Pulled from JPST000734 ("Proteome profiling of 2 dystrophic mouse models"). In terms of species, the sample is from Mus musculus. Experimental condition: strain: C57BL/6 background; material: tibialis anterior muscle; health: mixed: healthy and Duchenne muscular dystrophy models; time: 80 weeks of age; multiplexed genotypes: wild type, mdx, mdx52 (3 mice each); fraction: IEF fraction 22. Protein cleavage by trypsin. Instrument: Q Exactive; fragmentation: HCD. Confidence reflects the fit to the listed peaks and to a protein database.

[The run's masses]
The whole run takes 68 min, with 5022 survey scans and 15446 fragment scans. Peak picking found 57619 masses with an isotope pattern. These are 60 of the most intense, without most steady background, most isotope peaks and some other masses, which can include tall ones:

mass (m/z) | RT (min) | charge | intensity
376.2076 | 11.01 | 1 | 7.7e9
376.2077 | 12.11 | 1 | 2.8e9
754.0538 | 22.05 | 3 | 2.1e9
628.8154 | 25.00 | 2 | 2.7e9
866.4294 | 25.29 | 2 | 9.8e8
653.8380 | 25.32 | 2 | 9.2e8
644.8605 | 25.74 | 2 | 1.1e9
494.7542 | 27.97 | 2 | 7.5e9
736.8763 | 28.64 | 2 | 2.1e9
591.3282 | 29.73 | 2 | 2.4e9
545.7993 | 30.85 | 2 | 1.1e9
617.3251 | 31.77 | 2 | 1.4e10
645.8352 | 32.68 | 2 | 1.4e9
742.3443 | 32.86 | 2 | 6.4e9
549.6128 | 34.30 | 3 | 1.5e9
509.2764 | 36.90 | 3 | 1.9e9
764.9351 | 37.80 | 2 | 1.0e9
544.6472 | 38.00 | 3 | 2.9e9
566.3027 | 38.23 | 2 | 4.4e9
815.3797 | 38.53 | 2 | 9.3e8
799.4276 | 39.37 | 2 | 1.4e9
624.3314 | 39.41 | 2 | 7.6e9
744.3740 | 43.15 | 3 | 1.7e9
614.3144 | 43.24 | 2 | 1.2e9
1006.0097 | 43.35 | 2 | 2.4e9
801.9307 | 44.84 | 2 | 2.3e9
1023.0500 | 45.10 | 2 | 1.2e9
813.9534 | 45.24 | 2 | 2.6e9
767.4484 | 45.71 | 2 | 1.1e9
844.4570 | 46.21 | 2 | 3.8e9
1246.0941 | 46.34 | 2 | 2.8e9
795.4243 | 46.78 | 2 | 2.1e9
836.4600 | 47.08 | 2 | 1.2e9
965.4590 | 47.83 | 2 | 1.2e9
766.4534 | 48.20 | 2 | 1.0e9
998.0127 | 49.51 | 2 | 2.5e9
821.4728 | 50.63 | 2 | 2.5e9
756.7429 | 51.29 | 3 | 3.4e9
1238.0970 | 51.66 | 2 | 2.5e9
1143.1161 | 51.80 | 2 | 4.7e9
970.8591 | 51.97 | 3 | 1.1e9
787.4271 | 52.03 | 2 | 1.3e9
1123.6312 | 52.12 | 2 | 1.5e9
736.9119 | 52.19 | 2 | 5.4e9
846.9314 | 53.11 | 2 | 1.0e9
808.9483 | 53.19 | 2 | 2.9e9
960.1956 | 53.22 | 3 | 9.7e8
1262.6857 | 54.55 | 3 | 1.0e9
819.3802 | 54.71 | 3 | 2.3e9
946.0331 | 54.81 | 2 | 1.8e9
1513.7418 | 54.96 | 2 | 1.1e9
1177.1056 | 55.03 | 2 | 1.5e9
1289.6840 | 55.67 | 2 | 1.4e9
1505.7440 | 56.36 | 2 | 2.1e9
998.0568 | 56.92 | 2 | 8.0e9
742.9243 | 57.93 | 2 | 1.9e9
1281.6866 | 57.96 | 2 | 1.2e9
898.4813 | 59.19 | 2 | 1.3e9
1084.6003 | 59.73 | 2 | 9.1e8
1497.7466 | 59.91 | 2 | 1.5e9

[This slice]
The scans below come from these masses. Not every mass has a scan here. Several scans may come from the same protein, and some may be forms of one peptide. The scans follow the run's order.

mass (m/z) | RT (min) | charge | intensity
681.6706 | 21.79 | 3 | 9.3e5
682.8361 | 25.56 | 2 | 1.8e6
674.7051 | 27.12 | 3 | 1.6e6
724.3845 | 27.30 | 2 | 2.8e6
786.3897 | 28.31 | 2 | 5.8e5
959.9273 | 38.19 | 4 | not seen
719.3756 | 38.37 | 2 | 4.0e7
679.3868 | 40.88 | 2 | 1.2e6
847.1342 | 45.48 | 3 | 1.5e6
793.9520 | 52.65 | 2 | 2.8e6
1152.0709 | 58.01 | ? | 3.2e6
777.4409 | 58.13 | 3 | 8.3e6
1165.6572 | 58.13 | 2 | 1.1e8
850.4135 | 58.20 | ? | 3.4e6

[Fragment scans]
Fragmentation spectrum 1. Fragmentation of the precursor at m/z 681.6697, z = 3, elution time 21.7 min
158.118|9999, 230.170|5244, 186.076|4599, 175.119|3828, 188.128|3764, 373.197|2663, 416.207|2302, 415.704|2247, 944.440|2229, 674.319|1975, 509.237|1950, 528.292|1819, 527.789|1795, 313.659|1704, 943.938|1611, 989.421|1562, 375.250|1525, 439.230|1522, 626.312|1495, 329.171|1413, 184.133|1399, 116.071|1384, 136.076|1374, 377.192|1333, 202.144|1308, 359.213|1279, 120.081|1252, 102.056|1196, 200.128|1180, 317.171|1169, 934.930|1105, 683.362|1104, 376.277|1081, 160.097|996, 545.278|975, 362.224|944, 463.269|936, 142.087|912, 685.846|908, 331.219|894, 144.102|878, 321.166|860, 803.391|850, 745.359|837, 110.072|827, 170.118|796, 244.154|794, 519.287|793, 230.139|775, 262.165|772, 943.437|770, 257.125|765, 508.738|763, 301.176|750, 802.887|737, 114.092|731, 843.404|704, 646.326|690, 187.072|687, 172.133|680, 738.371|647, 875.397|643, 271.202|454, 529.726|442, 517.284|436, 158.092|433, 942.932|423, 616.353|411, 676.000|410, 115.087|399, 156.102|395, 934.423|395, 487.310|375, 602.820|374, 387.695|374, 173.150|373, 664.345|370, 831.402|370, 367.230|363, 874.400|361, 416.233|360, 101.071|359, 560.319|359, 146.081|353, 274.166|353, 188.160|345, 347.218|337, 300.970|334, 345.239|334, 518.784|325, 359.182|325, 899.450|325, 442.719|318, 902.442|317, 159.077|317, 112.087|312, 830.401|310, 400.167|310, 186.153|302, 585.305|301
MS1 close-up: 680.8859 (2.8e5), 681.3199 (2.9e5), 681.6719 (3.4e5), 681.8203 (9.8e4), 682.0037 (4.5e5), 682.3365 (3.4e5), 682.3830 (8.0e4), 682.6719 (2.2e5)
Fragment assignments:
y1 +R	175.12
y3 +TY	439.23
y5^2 +K[TMT6plex]E	463.27
y6^2 +E	527.79
y7^2 +D	585.31
b1 +[TMT6plex]-E	359.21
b2 +G	416.23
b3 +E	545.28
b4 +E	674.32
b5 +A	745.36
b6 +E	874.40
b7 +D	989.42
b9^2 +EK[TMT6plex]	738.37
b10^2 +E	802.89
y1-NH3	158.09
y6-H2O^2	518.78
a1	331.22
a3	517.28
a4	646.33
prec-NH3^3	676.00
internal EK[TMT6plex]E	616.35
imm E	102.06
imm R-NH3	112.09
imm Y	136.08
whole tag	230.17
y6^2+i	528.29
b10^2+i	803.39
Possible sequences:
1. [TMT6plex]-EGEEAEDEK[TMT6plex]ETYR - 0.99
Protein: Trem-like transcript 1 protein (Treml1, Q8K558)

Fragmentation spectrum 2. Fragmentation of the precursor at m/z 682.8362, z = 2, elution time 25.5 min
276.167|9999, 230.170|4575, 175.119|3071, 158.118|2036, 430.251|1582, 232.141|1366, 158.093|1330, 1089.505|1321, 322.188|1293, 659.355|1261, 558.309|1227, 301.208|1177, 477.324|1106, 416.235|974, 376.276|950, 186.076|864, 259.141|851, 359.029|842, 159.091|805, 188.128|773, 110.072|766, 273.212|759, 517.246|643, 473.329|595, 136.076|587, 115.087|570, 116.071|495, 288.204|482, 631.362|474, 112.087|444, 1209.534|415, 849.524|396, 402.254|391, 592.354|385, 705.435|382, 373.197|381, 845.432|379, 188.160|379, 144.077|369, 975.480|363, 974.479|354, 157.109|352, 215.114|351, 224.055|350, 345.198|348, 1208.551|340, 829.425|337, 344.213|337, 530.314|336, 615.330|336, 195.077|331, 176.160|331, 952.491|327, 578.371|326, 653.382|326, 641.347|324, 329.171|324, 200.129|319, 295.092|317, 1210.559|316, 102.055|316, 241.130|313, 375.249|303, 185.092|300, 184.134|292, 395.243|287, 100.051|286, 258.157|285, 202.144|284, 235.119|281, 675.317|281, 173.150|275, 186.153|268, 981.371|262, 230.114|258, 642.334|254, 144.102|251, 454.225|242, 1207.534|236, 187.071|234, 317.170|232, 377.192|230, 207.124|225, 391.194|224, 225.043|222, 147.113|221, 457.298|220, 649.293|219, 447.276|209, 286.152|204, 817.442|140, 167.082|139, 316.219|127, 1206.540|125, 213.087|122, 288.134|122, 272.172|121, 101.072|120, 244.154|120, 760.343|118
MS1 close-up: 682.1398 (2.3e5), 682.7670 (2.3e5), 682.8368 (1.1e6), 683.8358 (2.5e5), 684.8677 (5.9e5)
Fragment assignments:
y1 +R	175.12
y2 +T	276.17
y3 +N[Deamidated]	391.19
b1 +[TMT6plex]-A	301.21
b2 +E	430.25
b3 +Q	558.31
b4 +T	659.36
b5 +W	845.43
b6 +E	974.48
b7 +N[Deamidated]	1089.51
y1-H2O	157.11
y1-NH3	158.09
y2-H2O	258.16
y2-NH3	259.14
b4-H2O	641.35
b4-NH3	642.33
a1	273.21
a2	402.25
a3	530.31
a4	631.36
a5	817.44
internal QT	230.11
internal TW	288.13
imm Q	101.07
imm E	102.06
imm R-NH3	112.09
imm W	159.09
whole tag	230.17
b6+i	975.48
Possible sequences:
1. [TMT6plex]-AEQTWEN[Deamidated]TR - 0.99
Protein: Isoform 3 of Titin (Ttn, A2ASS6-3)

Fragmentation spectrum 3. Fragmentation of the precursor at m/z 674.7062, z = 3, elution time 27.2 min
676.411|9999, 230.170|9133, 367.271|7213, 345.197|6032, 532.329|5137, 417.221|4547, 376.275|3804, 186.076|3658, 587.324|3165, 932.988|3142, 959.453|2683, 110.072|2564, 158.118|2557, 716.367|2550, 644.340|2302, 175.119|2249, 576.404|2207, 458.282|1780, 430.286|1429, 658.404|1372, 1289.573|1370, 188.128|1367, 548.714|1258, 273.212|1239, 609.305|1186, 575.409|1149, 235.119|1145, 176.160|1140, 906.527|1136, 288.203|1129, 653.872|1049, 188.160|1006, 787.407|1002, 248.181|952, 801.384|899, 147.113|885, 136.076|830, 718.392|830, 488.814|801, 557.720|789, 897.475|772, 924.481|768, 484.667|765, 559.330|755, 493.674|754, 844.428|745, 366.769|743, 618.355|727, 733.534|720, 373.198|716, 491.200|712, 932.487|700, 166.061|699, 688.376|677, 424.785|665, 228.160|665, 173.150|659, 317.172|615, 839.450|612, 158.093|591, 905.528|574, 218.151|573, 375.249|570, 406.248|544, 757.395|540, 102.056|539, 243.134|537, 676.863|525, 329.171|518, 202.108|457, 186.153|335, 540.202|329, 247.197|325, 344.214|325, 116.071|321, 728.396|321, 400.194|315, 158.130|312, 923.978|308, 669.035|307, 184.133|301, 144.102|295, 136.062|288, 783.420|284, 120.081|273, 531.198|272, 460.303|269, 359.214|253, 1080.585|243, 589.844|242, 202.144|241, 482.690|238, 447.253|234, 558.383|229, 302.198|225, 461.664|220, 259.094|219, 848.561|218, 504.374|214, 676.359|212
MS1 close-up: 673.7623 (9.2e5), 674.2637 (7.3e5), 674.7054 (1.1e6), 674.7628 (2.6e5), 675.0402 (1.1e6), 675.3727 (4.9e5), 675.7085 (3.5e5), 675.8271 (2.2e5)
Fragment assignments:
y1 +K[TMT6plex]	376.28
y2 +K[TMT6plex]	733.53
y2^2	367.27
y3 +D	848.56
y3^2	424.79
y4^2 +A	460.30
y5^2 +G	488.81
y6^2 +S	532.33
y7^2 +D	589.84
y8^2 +G	618.36
y9^2 +A	653.87
y10^2 +E	718.39
y12^2 +LE	839.45
b1 +[TMT6plex]-D	345.20
b2 +L	458.28
b3 +E	587.32
b4 +E	716.37
b5 +A	787.41
b6 +G	844.43
b7 +D	959.45
b11	1289.57
a2	430.29
a3	559.33
a4	688.38
prec-NH3^3	669.04
imm E	102.06
whole tag	230.17
Possible sequences:
1. [TMT6plex]-DLEEAGDSGADK[TMT6plex]K[TMT6plex] - 0.99
Protein: Golgi-specific brefeldin A-resistance guanine nucleotide exchange factor 1 (Gbf1, Q6DFZ1)

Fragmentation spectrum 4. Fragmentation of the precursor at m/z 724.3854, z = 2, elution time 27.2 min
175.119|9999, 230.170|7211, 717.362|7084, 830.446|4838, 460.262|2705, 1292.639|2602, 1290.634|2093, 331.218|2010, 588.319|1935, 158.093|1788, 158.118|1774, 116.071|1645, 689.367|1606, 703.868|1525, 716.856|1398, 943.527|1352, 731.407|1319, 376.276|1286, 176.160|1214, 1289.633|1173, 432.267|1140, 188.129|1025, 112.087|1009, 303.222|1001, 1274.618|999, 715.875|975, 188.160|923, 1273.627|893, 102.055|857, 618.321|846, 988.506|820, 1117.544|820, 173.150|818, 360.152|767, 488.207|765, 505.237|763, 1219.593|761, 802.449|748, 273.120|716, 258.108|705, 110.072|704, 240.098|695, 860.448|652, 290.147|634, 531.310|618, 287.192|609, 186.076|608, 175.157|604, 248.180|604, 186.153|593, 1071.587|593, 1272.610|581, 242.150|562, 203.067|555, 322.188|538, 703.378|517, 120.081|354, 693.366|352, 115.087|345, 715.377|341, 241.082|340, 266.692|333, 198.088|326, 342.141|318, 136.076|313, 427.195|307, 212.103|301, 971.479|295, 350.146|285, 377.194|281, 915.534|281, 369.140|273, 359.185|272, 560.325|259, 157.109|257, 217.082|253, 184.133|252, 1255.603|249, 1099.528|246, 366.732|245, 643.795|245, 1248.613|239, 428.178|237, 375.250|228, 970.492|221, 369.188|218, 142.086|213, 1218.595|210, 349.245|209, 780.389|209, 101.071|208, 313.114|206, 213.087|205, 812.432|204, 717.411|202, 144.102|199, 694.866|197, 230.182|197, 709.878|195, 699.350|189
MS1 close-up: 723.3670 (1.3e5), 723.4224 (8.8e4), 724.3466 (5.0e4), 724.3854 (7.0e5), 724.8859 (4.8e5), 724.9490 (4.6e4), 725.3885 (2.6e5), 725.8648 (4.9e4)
Fragment assignments:
y1 +R	175.12
y2 +D	290.15
y4 +QS	505.24
y5 +I	618.32
y6 +I	731.41
y7 +E	860.45
y8 +Q	988.51
y9 +E	1117.54
b1 +[TMT6plex]-T	331.22
b2 +E	460.26
b3 +Q	588.32
b4 +E	717.36
b5 +I	830.45
b6 +I	943.53
b7 +Q	1071.59
y1-H2O	157.11
y1-NH3	158.09
y2-NH3	273.12
y3-NH3	360.15
y4-NH3	488.21
y8-H2O	970.49
y8-NH3	971.48
b4-H2O	699.35
b5-H2O	812.43
a1	303.22
a2	432.27
a3	560.33
a4	689.37
a5	802.45
a6	915.53
prec-H2O^2	715.38
prec-NH3^2	715.88
internal SD	203.07
internal EQ-H2O	240.10
internal IQ	242.15
internal EQ	258.11
imm Q	101.07
imm E	102.06
imm R-NH3	112.09
whole tag	230.17
Possible sequences:
1. [TMT6plex]-TEQEIIQSDR - 0.99
Protein: Tuftelin-interacting protein 11 (Tfip11, Q9ERA6)

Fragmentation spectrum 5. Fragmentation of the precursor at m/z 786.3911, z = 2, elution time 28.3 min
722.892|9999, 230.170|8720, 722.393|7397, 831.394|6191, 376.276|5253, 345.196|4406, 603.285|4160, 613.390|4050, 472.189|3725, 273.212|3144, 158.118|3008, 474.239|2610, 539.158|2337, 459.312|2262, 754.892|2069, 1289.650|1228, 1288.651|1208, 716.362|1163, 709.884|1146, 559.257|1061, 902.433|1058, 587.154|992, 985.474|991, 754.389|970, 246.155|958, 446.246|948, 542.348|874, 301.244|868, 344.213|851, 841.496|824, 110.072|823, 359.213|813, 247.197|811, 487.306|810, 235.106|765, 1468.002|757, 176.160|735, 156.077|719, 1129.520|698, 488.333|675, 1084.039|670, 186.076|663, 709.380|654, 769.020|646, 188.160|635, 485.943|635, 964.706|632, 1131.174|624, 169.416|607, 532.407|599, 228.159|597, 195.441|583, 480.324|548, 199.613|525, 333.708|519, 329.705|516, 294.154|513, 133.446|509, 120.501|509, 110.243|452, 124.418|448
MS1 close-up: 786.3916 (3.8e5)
Fragment assignments: -
Possible sequences: unidentified

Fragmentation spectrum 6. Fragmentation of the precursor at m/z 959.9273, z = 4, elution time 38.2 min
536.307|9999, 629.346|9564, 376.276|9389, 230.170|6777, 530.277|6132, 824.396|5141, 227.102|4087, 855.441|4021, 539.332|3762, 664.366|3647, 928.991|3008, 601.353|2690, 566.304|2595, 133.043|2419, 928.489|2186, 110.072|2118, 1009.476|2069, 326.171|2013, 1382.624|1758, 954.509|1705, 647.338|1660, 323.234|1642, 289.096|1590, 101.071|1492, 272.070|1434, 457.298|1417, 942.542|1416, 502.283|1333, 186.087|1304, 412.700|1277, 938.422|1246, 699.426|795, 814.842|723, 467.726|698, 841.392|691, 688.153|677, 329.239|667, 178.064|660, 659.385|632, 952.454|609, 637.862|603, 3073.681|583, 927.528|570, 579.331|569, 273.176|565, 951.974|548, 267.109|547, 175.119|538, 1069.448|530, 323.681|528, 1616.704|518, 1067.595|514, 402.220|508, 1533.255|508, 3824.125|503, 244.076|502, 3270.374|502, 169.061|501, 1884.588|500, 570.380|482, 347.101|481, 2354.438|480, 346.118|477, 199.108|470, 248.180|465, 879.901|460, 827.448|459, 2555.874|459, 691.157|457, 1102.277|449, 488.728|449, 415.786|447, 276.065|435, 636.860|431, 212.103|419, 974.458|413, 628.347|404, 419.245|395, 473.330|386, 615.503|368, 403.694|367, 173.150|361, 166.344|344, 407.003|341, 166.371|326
Fragment assignments:
y1 +K[TMT6plex]	376.28
y2 +C[Carbamidomethyl]	536.31
y3 +Q	664.37
y4 +C[Carbamidomethyl]	824.40
y4^2	412.70
y5 +Q	952.45
y6 +G	1009.48
b2 +[TMT6plex]-DG	402.22
b3 +Q	530.28
b4 +V	629.35
b6 +PE	855.44
b7 +V	954.51
b8 +L	1067.60
y3-NH3	647.34
a3	502.28
a4	601.35
a6	827.45
internal GQ	186.09
internal PE-CO	199.11
internal PE	227.10
internal C[Carbamidomethyl]D	276.07
internal QC[Carbamidomethyl]	289.10
internal VPE	326.17
internal GQC[Carbamidomethyl]	346.12
internal C[Carbamidomethyl]DA	347.10
imm Q	101.07
imm H	110.07
imm C(cam)	133.04
whole tag	230.17
Possible sequences:
1. [TMT6plex]-DGQVPEVLGC[Carbamidomethyl]GC[Carbamidomethyl]DPHGSISSQ[Deamidated]C[Carbamidomethyl]DAAGQC[Carbamidomethyl]QC[Carbamidomethyl]K[TMT6plex] - 0.50
2. [TMT6plex]-DGQVPEVLGC[Carbamidomethyl]GC[Carbamidomethyl]DPHGSISSQC[Carbamidomethyl]DAAGQC[Carbamidomethyl]QC[Carbamidomethyl]K[TMT6plex] with an M+1 precursor - 0.35
Either deamidation, or the instrument picked a heavier isotope.
Protein: Basement membrane-specific heparan sulfate proteoglycan core protein (Hspg2, E9PZ16)

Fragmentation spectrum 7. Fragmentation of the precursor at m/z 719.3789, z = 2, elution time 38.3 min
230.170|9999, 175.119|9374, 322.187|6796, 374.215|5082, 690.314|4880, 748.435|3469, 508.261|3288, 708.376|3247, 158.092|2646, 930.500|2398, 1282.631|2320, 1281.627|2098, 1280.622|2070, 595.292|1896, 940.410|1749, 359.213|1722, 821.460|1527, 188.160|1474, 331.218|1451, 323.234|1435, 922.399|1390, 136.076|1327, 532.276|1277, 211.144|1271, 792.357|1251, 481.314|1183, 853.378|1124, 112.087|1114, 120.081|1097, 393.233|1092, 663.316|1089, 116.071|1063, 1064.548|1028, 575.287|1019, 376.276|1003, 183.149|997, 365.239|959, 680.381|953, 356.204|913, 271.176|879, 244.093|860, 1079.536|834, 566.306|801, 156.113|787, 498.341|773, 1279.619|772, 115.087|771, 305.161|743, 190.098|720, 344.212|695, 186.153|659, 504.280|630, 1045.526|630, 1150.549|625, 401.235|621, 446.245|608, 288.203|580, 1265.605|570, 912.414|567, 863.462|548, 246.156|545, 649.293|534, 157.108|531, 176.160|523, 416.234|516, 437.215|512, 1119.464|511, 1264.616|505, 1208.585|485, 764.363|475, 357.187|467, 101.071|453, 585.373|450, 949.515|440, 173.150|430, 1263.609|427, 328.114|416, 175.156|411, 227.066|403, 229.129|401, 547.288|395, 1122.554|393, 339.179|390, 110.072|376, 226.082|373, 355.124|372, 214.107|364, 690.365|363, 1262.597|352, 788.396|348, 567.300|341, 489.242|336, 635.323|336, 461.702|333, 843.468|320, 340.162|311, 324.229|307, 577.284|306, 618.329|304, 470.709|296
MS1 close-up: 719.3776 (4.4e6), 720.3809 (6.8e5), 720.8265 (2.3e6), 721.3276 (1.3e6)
Fragment assignments:
y1 +R	175.12
y2 +A	246.16
y3 +Q	374.22
y4 +D	489.24
y7 +LIQ	843.47
y8 +S	930.50
y9 +D	1045.53
b1 +[TMT6plex]-Y	393.23
b2 +D	508.26
b3 +S	595.29
b4 +L	708.38
b5 +I	821.46
b6 +Q	949.52
b7 +D	1064.55
y1-H2O	157.11
y1-NH3	158.09
y2-NH3	229.13
y3-H2O	356.20
y3-NH3	357.19
b3-H2O	577.28
b4-H2O	690.37
a1	365.24
a3	567.30
a4	680.38
imm Q	101.07
imm R-NH3	112.09
imm Y	136.08
whole tag	230.17
Possible sequences:
1. [TMT6plex]-YDSLIQDQAR - 0.99
Protein: Myomegalin (Pde4dip, Q80YT7)

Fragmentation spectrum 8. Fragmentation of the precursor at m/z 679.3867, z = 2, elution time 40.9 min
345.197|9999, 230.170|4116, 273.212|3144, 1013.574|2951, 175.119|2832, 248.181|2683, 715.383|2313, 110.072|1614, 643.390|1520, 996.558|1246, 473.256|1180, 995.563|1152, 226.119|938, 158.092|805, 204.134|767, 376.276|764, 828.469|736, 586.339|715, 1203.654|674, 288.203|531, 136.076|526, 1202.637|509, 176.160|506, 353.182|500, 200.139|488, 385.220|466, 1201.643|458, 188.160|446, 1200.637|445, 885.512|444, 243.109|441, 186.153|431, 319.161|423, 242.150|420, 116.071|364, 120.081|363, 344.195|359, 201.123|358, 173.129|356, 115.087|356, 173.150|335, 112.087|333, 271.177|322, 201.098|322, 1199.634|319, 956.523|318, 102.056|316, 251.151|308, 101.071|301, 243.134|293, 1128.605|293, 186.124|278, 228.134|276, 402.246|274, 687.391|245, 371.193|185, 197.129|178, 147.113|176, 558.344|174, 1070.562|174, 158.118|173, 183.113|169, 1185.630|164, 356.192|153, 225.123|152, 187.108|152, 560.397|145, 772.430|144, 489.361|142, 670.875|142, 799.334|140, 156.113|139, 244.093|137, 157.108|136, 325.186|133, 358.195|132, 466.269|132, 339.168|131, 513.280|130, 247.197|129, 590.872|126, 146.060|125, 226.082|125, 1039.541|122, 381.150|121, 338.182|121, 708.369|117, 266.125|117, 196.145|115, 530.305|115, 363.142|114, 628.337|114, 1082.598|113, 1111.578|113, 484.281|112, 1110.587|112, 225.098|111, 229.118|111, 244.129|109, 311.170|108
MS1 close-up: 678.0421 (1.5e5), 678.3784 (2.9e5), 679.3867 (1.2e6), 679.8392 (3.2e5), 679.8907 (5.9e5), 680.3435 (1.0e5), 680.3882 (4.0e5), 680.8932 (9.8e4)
Fragment assignments:
y1 +R	175.12
y2 +L	288.20
y3 +N	402.25
y4 +Q	530.31
y5 +I	643.39
y6 +E	772.43
y7 +L	885.51
y8 +Q	1013.57
b1 +[TMT6plex]-N[Deamidated]	345.20
b2 +Q	473.26
b3 +L	586.34
b4 +E	715.38
b5 +I	828.47
b6 +Q	956.52
b7 +N	1070.56
y1-H2O	157.11
y1-NH3	158.09
y2-NH3	271.18
y3-NH3	385.22
y4-NH3	513.28
y8-H2O	995.56
a3	558.34
a4	687.39
prec-NH3^2	670.88
internal NL-CO	200.14
internal LE-H2O	225.12
internal NL	228.13
internal QL	242.15
internal QN	243.11
internal LE	243.13
internal QLE-H2O	353.18
internal IQN	356.19
internal QLE	371.19
imm Q	101.07
imm E	102.06
imm R-NH3	112.09
whole tag	230.17
y8-H2O+i	996.56
Possible sequences:
1. [TMT6plex]-N[Deamidated]QLEIQNLR - 0.99
Protein: Pyruvate dehydrogenase phosphatase regulatory subunit, mitochondrial (Pdpr, Q7TSQ8)

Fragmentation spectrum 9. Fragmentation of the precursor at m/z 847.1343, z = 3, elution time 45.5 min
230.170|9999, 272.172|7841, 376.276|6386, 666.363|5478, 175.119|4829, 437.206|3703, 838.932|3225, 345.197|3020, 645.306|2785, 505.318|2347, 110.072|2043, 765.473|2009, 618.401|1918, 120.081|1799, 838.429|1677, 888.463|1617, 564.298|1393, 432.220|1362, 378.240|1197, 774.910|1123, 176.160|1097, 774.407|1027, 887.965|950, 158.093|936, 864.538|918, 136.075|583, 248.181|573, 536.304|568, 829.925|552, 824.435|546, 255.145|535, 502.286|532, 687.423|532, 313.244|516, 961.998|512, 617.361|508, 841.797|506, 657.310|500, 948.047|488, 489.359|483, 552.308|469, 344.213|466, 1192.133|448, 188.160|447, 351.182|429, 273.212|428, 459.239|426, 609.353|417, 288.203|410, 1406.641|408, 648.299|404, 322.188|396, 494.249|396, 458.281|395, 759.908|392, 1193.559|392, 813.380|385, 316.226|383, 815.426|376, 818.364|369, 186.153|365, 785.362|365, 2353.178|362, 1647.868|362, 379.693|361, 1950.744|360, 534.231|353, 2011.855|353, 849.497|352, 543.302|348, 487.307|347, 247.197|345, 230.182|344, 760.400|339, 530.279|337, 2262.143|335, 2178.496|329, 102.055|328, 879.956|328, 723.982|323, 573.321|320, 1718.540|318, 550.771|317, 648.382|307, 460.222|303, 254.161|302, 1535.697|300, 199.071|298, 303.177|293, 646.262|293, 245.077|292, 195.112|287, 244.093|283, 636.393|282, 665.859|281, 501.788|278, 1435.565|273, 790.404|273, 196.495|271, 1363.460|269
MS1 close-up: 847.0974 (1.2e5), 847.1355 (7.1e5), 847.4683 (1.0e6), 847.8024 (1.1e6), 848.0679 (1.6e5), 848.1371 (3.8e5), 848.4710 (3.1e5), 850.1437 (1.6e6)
Fragment assignments:
y1 +K[TMT6plex]	376.28
y2 +E	505.32
y3 +L	618.40
y4 +F	765.47
y5 +V	864.54
y12^2	948.05
b1 +[TMT6plex]-D	345.20
b2 +N	459.24
b3 +A	530.28
b4 +D	645.31
b5^2 +K[TMT6plex]	501.79
b6^2 +T	552.31
b8^2 +LD	666.36
b11^2 +TNE	838.43
b12^2 +V	887.97
y2-H2O	487.31
b6-H2O^2	543.30
a3	502.29
internal DK[TMT6plex]TL	687.42
imm E	102.06
imm F	120.08
whole tag	230.17
b11^2+i	838.93
b12^2+i	888.46
Possible sequences:
1. [TMT6plex]-DNADK[TMT6plex]TLDTNEVFLEK[TMT6plex] - 0.99
Protein: Myomegalin (Pde4dip, Q80YT7)

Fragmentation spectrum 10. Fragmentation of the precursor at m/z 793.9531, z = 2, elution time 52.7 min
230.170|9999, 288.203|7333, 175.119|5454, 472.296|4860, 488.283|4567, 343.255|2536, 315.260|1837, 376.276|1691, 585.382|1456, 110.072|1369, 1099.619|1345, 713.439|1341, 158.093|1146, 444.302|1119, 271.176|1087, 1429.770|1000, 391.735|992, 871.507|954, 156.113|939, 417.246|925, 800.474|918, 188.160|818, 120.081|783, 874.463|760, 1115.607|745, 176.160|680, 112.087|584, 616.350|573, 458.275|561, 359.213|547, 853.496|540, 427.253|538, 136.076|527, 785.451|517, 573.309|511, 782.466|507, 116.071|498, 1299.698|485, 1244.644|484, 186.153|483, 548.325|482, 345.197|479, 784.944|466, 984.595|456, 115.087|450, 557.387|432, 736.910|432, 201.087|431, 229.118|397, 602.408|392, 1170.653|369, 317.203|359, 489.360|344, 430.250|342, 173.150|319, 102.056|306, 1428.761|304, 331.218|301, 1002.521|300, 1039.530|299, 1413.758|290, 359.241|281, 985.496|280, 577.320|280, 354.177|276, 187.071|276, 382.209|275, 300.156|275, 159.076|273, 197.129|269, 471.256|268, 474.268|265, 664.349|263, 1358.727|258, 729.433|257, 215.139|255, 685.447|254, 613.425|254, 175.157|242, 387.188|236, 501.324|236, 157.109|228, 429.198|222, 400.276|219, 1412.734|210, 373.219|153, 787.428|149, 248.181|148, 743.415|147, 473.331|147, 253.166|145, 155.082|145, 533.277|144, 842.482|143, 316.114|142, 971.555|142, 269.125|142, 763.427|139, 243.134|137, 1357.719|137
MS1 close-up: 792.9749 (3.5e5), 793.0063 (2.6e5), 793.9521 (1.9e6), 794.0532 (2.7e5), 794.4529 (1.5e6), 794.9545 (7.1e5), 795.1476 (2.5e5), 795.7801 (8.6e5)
Fragment assignments:
y1 +R	175.12
y2 +I	288.20
y3 +E	417.25
y4 +A	488.28
y7 +ALD	787.43
y8 +S	874.46
y9 +Q	1002.52
y10 +L	1115.61
y11 +E	1244.64
b1 +[TMT6plex]-L	343.26
b2 +E	472.30
b3 +L	585.38
b4 +Q	713.44
b5 +S	800.47
b6 +A	871.51
b7 +L	984.60
b8 +D	1099.62
b9 +A	1170.65
b10 +E	1299.70
y1-H2O	157.11
y1-NH3	158.09
y2-NH3	271.18
y4-NH3	471.26
y9-NH3	985.50
b5-H2O	782.47
b6-H2O	853.50
a1	315.26
a2	444.30
a3	557.39
a4	685.45
prec-H2O^2	784.94
internal SA	159.08
internal DA	187.07
internal AE	201.09
internal EL-CO	215.14
internal LD	229.12
internal EL	243.13
internal ALD	300.16
internal DAE	316.11
internal SALD	387.19
internal LDAE	429.20
imm E	102.06
imm R-NH3	112.09
whole tag	230.17
prec-H2O^2+i	785.45
Possible sequences:
1. [TMT6plex]-LELQSALDAEIR - 0.99
Protein: Serine/threonine-protein kinase MRCK alpha (Cdc42bpa, Q3UU96)

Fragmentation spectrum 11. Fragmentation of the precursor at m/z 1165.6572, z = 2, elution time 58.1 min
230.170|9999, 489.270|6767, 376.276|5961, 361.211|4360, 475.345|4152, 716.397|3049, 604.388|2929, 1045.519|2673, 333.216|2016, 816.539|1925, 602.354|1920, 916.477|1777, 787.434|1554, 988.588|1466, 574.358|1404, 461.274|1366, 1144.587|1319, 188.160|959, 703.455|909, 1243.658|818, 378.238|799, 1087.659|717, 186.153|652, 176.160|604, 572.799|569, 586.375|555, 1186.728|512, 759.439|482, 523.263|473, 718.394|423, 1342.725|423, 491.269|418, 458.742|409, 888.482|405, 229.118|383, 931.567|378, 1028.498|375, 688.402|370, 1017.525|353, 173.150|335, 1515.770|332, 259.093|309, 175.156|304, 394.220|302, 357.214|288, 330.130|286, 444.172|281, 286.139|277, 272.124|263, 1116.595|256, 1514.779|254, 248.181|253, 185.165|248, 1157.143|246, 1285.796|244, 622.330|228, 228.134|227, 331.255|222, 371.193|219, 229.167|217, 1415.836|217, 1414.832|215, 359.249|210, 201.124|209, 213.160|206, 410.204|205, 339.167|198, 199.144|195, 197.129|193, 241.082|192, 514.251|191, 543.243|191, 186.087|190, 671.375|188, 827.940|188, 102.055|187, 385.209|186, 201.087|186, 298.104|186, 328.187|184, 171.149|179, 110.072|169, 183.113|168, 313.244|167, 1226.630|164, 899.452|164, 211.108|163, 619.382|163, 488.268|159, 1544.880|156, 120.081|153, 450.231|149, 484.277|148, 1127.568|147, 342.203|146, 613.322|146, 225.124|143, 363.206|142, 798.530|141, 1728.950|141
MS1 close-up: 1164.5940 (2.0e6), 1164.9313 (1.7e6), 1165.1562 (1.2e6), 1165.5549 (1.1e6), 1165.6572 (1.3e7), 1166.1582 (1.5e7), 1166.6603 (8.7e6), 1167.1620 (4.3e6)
Fragment assignments:
y1 +K[TMT6plex]	376.28
y2 +V	475.35
y3 +E	604.39
y4 +V	703.46
y5 +L	816.54
y6 +D	931.57
y7 +G	988.59
y8 +V	1087.66
y9 +V	1186.73
y10 +V	1285.80
y11 +E	1414.83
y14 +NAE	1728.95
b1 +[TMT6plex]-M	361.21
b2 +Q	489.27
b3 +I	602.35
b4 +N	716.40
b5 +A	787.43
b6 +E	916.48
b7 +E	1045.52
b8 +V	1144.59
b9 +V	1243.66
b10 +V	1342.73
b12 +GD	1514.78
y1-NH3	359.25
y3-H2O	586.38
y5-H2O	798.53
b6-NH3	899.45
b7-NH3	1028.50
b8-NH3	1127.57
b9-NH3	1226.63
a1	333.22
a2	461.27
a3	574.36
a4	688.40
a5	759.44
a6	888.48
a7	1017.53
a8	1116.60
prec-NH3^2	1157.14
internal VV-CO	171.15
internal LV-CO	185.17
internal NA	186.09
internal VV	199.14
internal AE	201.09
internal EV-CO	201.12
internal EV-H2O	211.11
internal LV	213.16
internal IN	228.13
internal EV	229.12
internal EE-H2O	241.08
internal EE	259.09
internal VGD	272.12
internal GDL	286.14
internal EVV	328.19
internal AEE	330.13
internal LVE	342.20
internal VVGD	371.19
internal VGDL	385.21
internal NAEE	444.17
imm E	102.06
whole tag	230.17
y11+i	1415.84
b12+i	1515.77
Possible sequences:
1. [TMT6plex]-MQINAEEVVVGDLVEVK[TMT6plex] - 0.99
Protein: Sodium/potassium-transporting ATPase subunit alpha-2 (Atp1a2, Q6PIE5)

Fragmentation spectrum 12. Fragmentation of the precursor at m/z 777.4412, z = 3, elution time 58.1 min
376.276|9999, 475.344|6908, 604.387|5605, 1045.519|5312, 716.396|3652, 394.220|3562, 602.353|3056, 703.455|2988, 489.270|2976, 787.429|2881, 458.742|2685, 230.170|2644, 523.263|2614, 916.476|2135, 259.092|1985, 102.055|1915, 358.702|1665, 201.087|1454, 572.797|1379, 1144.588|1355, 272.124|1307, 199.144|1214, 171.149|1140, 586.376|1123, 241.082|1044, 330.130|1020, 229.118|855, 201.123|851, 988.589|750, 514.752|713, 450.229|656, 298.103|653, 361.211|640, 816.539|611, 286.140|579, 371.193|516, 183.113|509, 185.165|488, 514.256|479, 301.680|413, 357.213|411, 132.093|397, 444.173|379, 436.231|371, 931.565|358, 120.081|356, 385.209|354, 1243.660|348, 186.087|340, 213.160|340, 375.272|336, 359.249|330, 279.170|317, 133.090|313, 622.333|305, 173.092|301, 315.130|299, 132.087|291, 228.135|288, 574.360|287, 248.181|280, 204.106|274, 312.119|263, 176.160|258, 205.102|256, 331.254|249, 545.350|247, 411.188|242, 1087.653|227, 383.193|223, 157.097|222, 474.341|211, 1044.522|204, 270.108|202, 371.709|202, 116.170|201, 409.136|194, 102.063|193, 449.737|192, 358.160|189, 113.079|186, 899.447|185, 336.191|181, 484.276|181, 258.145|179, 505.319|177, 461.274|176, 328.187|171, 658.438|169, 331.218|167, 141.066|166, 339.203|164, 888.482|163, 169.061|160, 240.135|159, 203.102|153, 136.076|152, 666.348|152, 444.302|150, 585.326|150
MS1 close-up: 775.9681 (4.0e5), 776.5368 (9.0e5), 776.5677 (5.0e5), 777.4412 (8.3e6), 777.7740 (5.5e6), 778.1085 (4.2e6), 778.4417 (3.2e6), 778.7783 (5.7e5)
Same neutral mass as scan 11, in a different charge state and at about the same time. The peaks in common include scan 11's y1, y2, y3, y4, y5, y6, y7 and y8.
Fragment assignments:
y1 +K[TMT6plex]	376.28
y2 +V	475.34
y3 +E	604.39
y4 +V	703.46
y5 +L	816.54
y6 +D	931.57
y7 +G	988.59
y8 +V	1087.65
b1 +[TMT6plex]-M	361.21
b2 +Q	489.27
b3 +I	602.35
b4 +N	716.40
b5 +A	787.43
b6 +E	916.48
b7 +E	1045.52
b8 +V	1144.59
b9 +V	1243.66
y1-NH3	359.25
y3-H2O	586.38
b3-NH3	585.33
b6-NH3	899.45
a2	461.27
a3	574.36
a6	888.48
internal VG	157.10
internal VV-CO	171.15
internal AE-CO	173.09
internal LV-CO	185.17
internal NA	186.09
internal VV	199.14
internal AE	201.09
internal EV-CO	201.12
internal LV	213.16
internal IN	228.14
internal EV	229.12
internal EE-H2O	241.08
internal EE	259.09
internal VGD	272.12
internal GDL	286.14
internal AEE-H2O	312.12
internal NAE	315.13
internal EVV	328.19
internal AEE	330.13
internal EEV	358.16
internal VVGD	371.19
internal VGDL	385.21
internal NAEE	444.17
imm E	102.06
whole tag	230.17
Possible sequences:
1. [TMT6plex]-MQINAEEVVVGDLVEVK[TMT6plex] - 0.99
Protein: Sodium/potassium-transporting ATPase subunit alpha-2 (Atp1a2, Q6PIE5)

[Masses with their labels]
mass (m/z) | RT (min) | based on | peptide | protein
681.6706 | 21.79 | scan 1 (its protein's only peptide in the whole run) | [TMT6plex]-EGEEAEDEK[TMT6plex]ETYR | Treml1 (rests on one peptide)
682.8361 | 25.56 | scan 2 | [TMT6plex]-AEQTWEN[Deamidated]TR | Ttn
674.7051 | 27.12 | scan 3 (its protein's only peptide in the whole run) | [TMT6plex]-DLEEAGDSGADK[TMT6plex]K[TMT6plex] | Gbf1 (rests on one peptide)
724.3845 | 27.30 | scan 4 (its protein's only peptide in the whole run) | [TMT6plex]-TEQEIIQSDR | Tfip11 (rests on one peptide)
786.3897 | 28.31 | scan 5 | no label | -
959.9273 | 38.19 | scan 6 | [TMT6plex]-DGQVPEVLGC[Carbamidomethyl]GC[Carbamidomethyl]DPHGSISSQ[Deamidated]C[Carbamidomethyl]DAAGQC[Carbamidomethyl]QC[Carbamidomethyl]K[TMT6plex] (uncertain) | Hspg2
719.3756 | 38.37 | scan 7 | [TMT6plex]-YDSLIQDQAR | Pde4dip
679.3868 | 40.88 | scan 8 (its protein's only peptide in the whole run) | [TMT6plex]-N[Deamidated]QLEIQNLR | Pdpr (rests on one peptide)
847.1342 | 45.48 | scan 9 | [TMT6plex]-DNADK[TMT6plex]TLDTNEVFLEK[TMT6plex] | Pde4dip
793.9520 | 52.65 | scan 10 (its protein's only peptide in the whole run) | [TMT6plex]-LELQSALDAEIR | Cdc42bpa (rests on one peptide)
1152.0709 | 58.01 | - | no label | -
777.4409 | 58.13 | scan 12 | [TMT6plex]-MQINAEEVVVGDLVEVK[TMT6plex] | Atp1a2
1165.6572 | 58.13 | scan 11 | [TMT6plex]-MQINAEEVVVGDLVEVK[TMT6plex] | Atp1a2
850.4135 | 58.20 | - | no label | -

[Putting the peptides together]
- Scans 7 and 9: 2 peptides of Myomegalin (Pde4dip, Q80YT7). These scans cover residues 461-476 and 1420-1429 of its 2224 residues.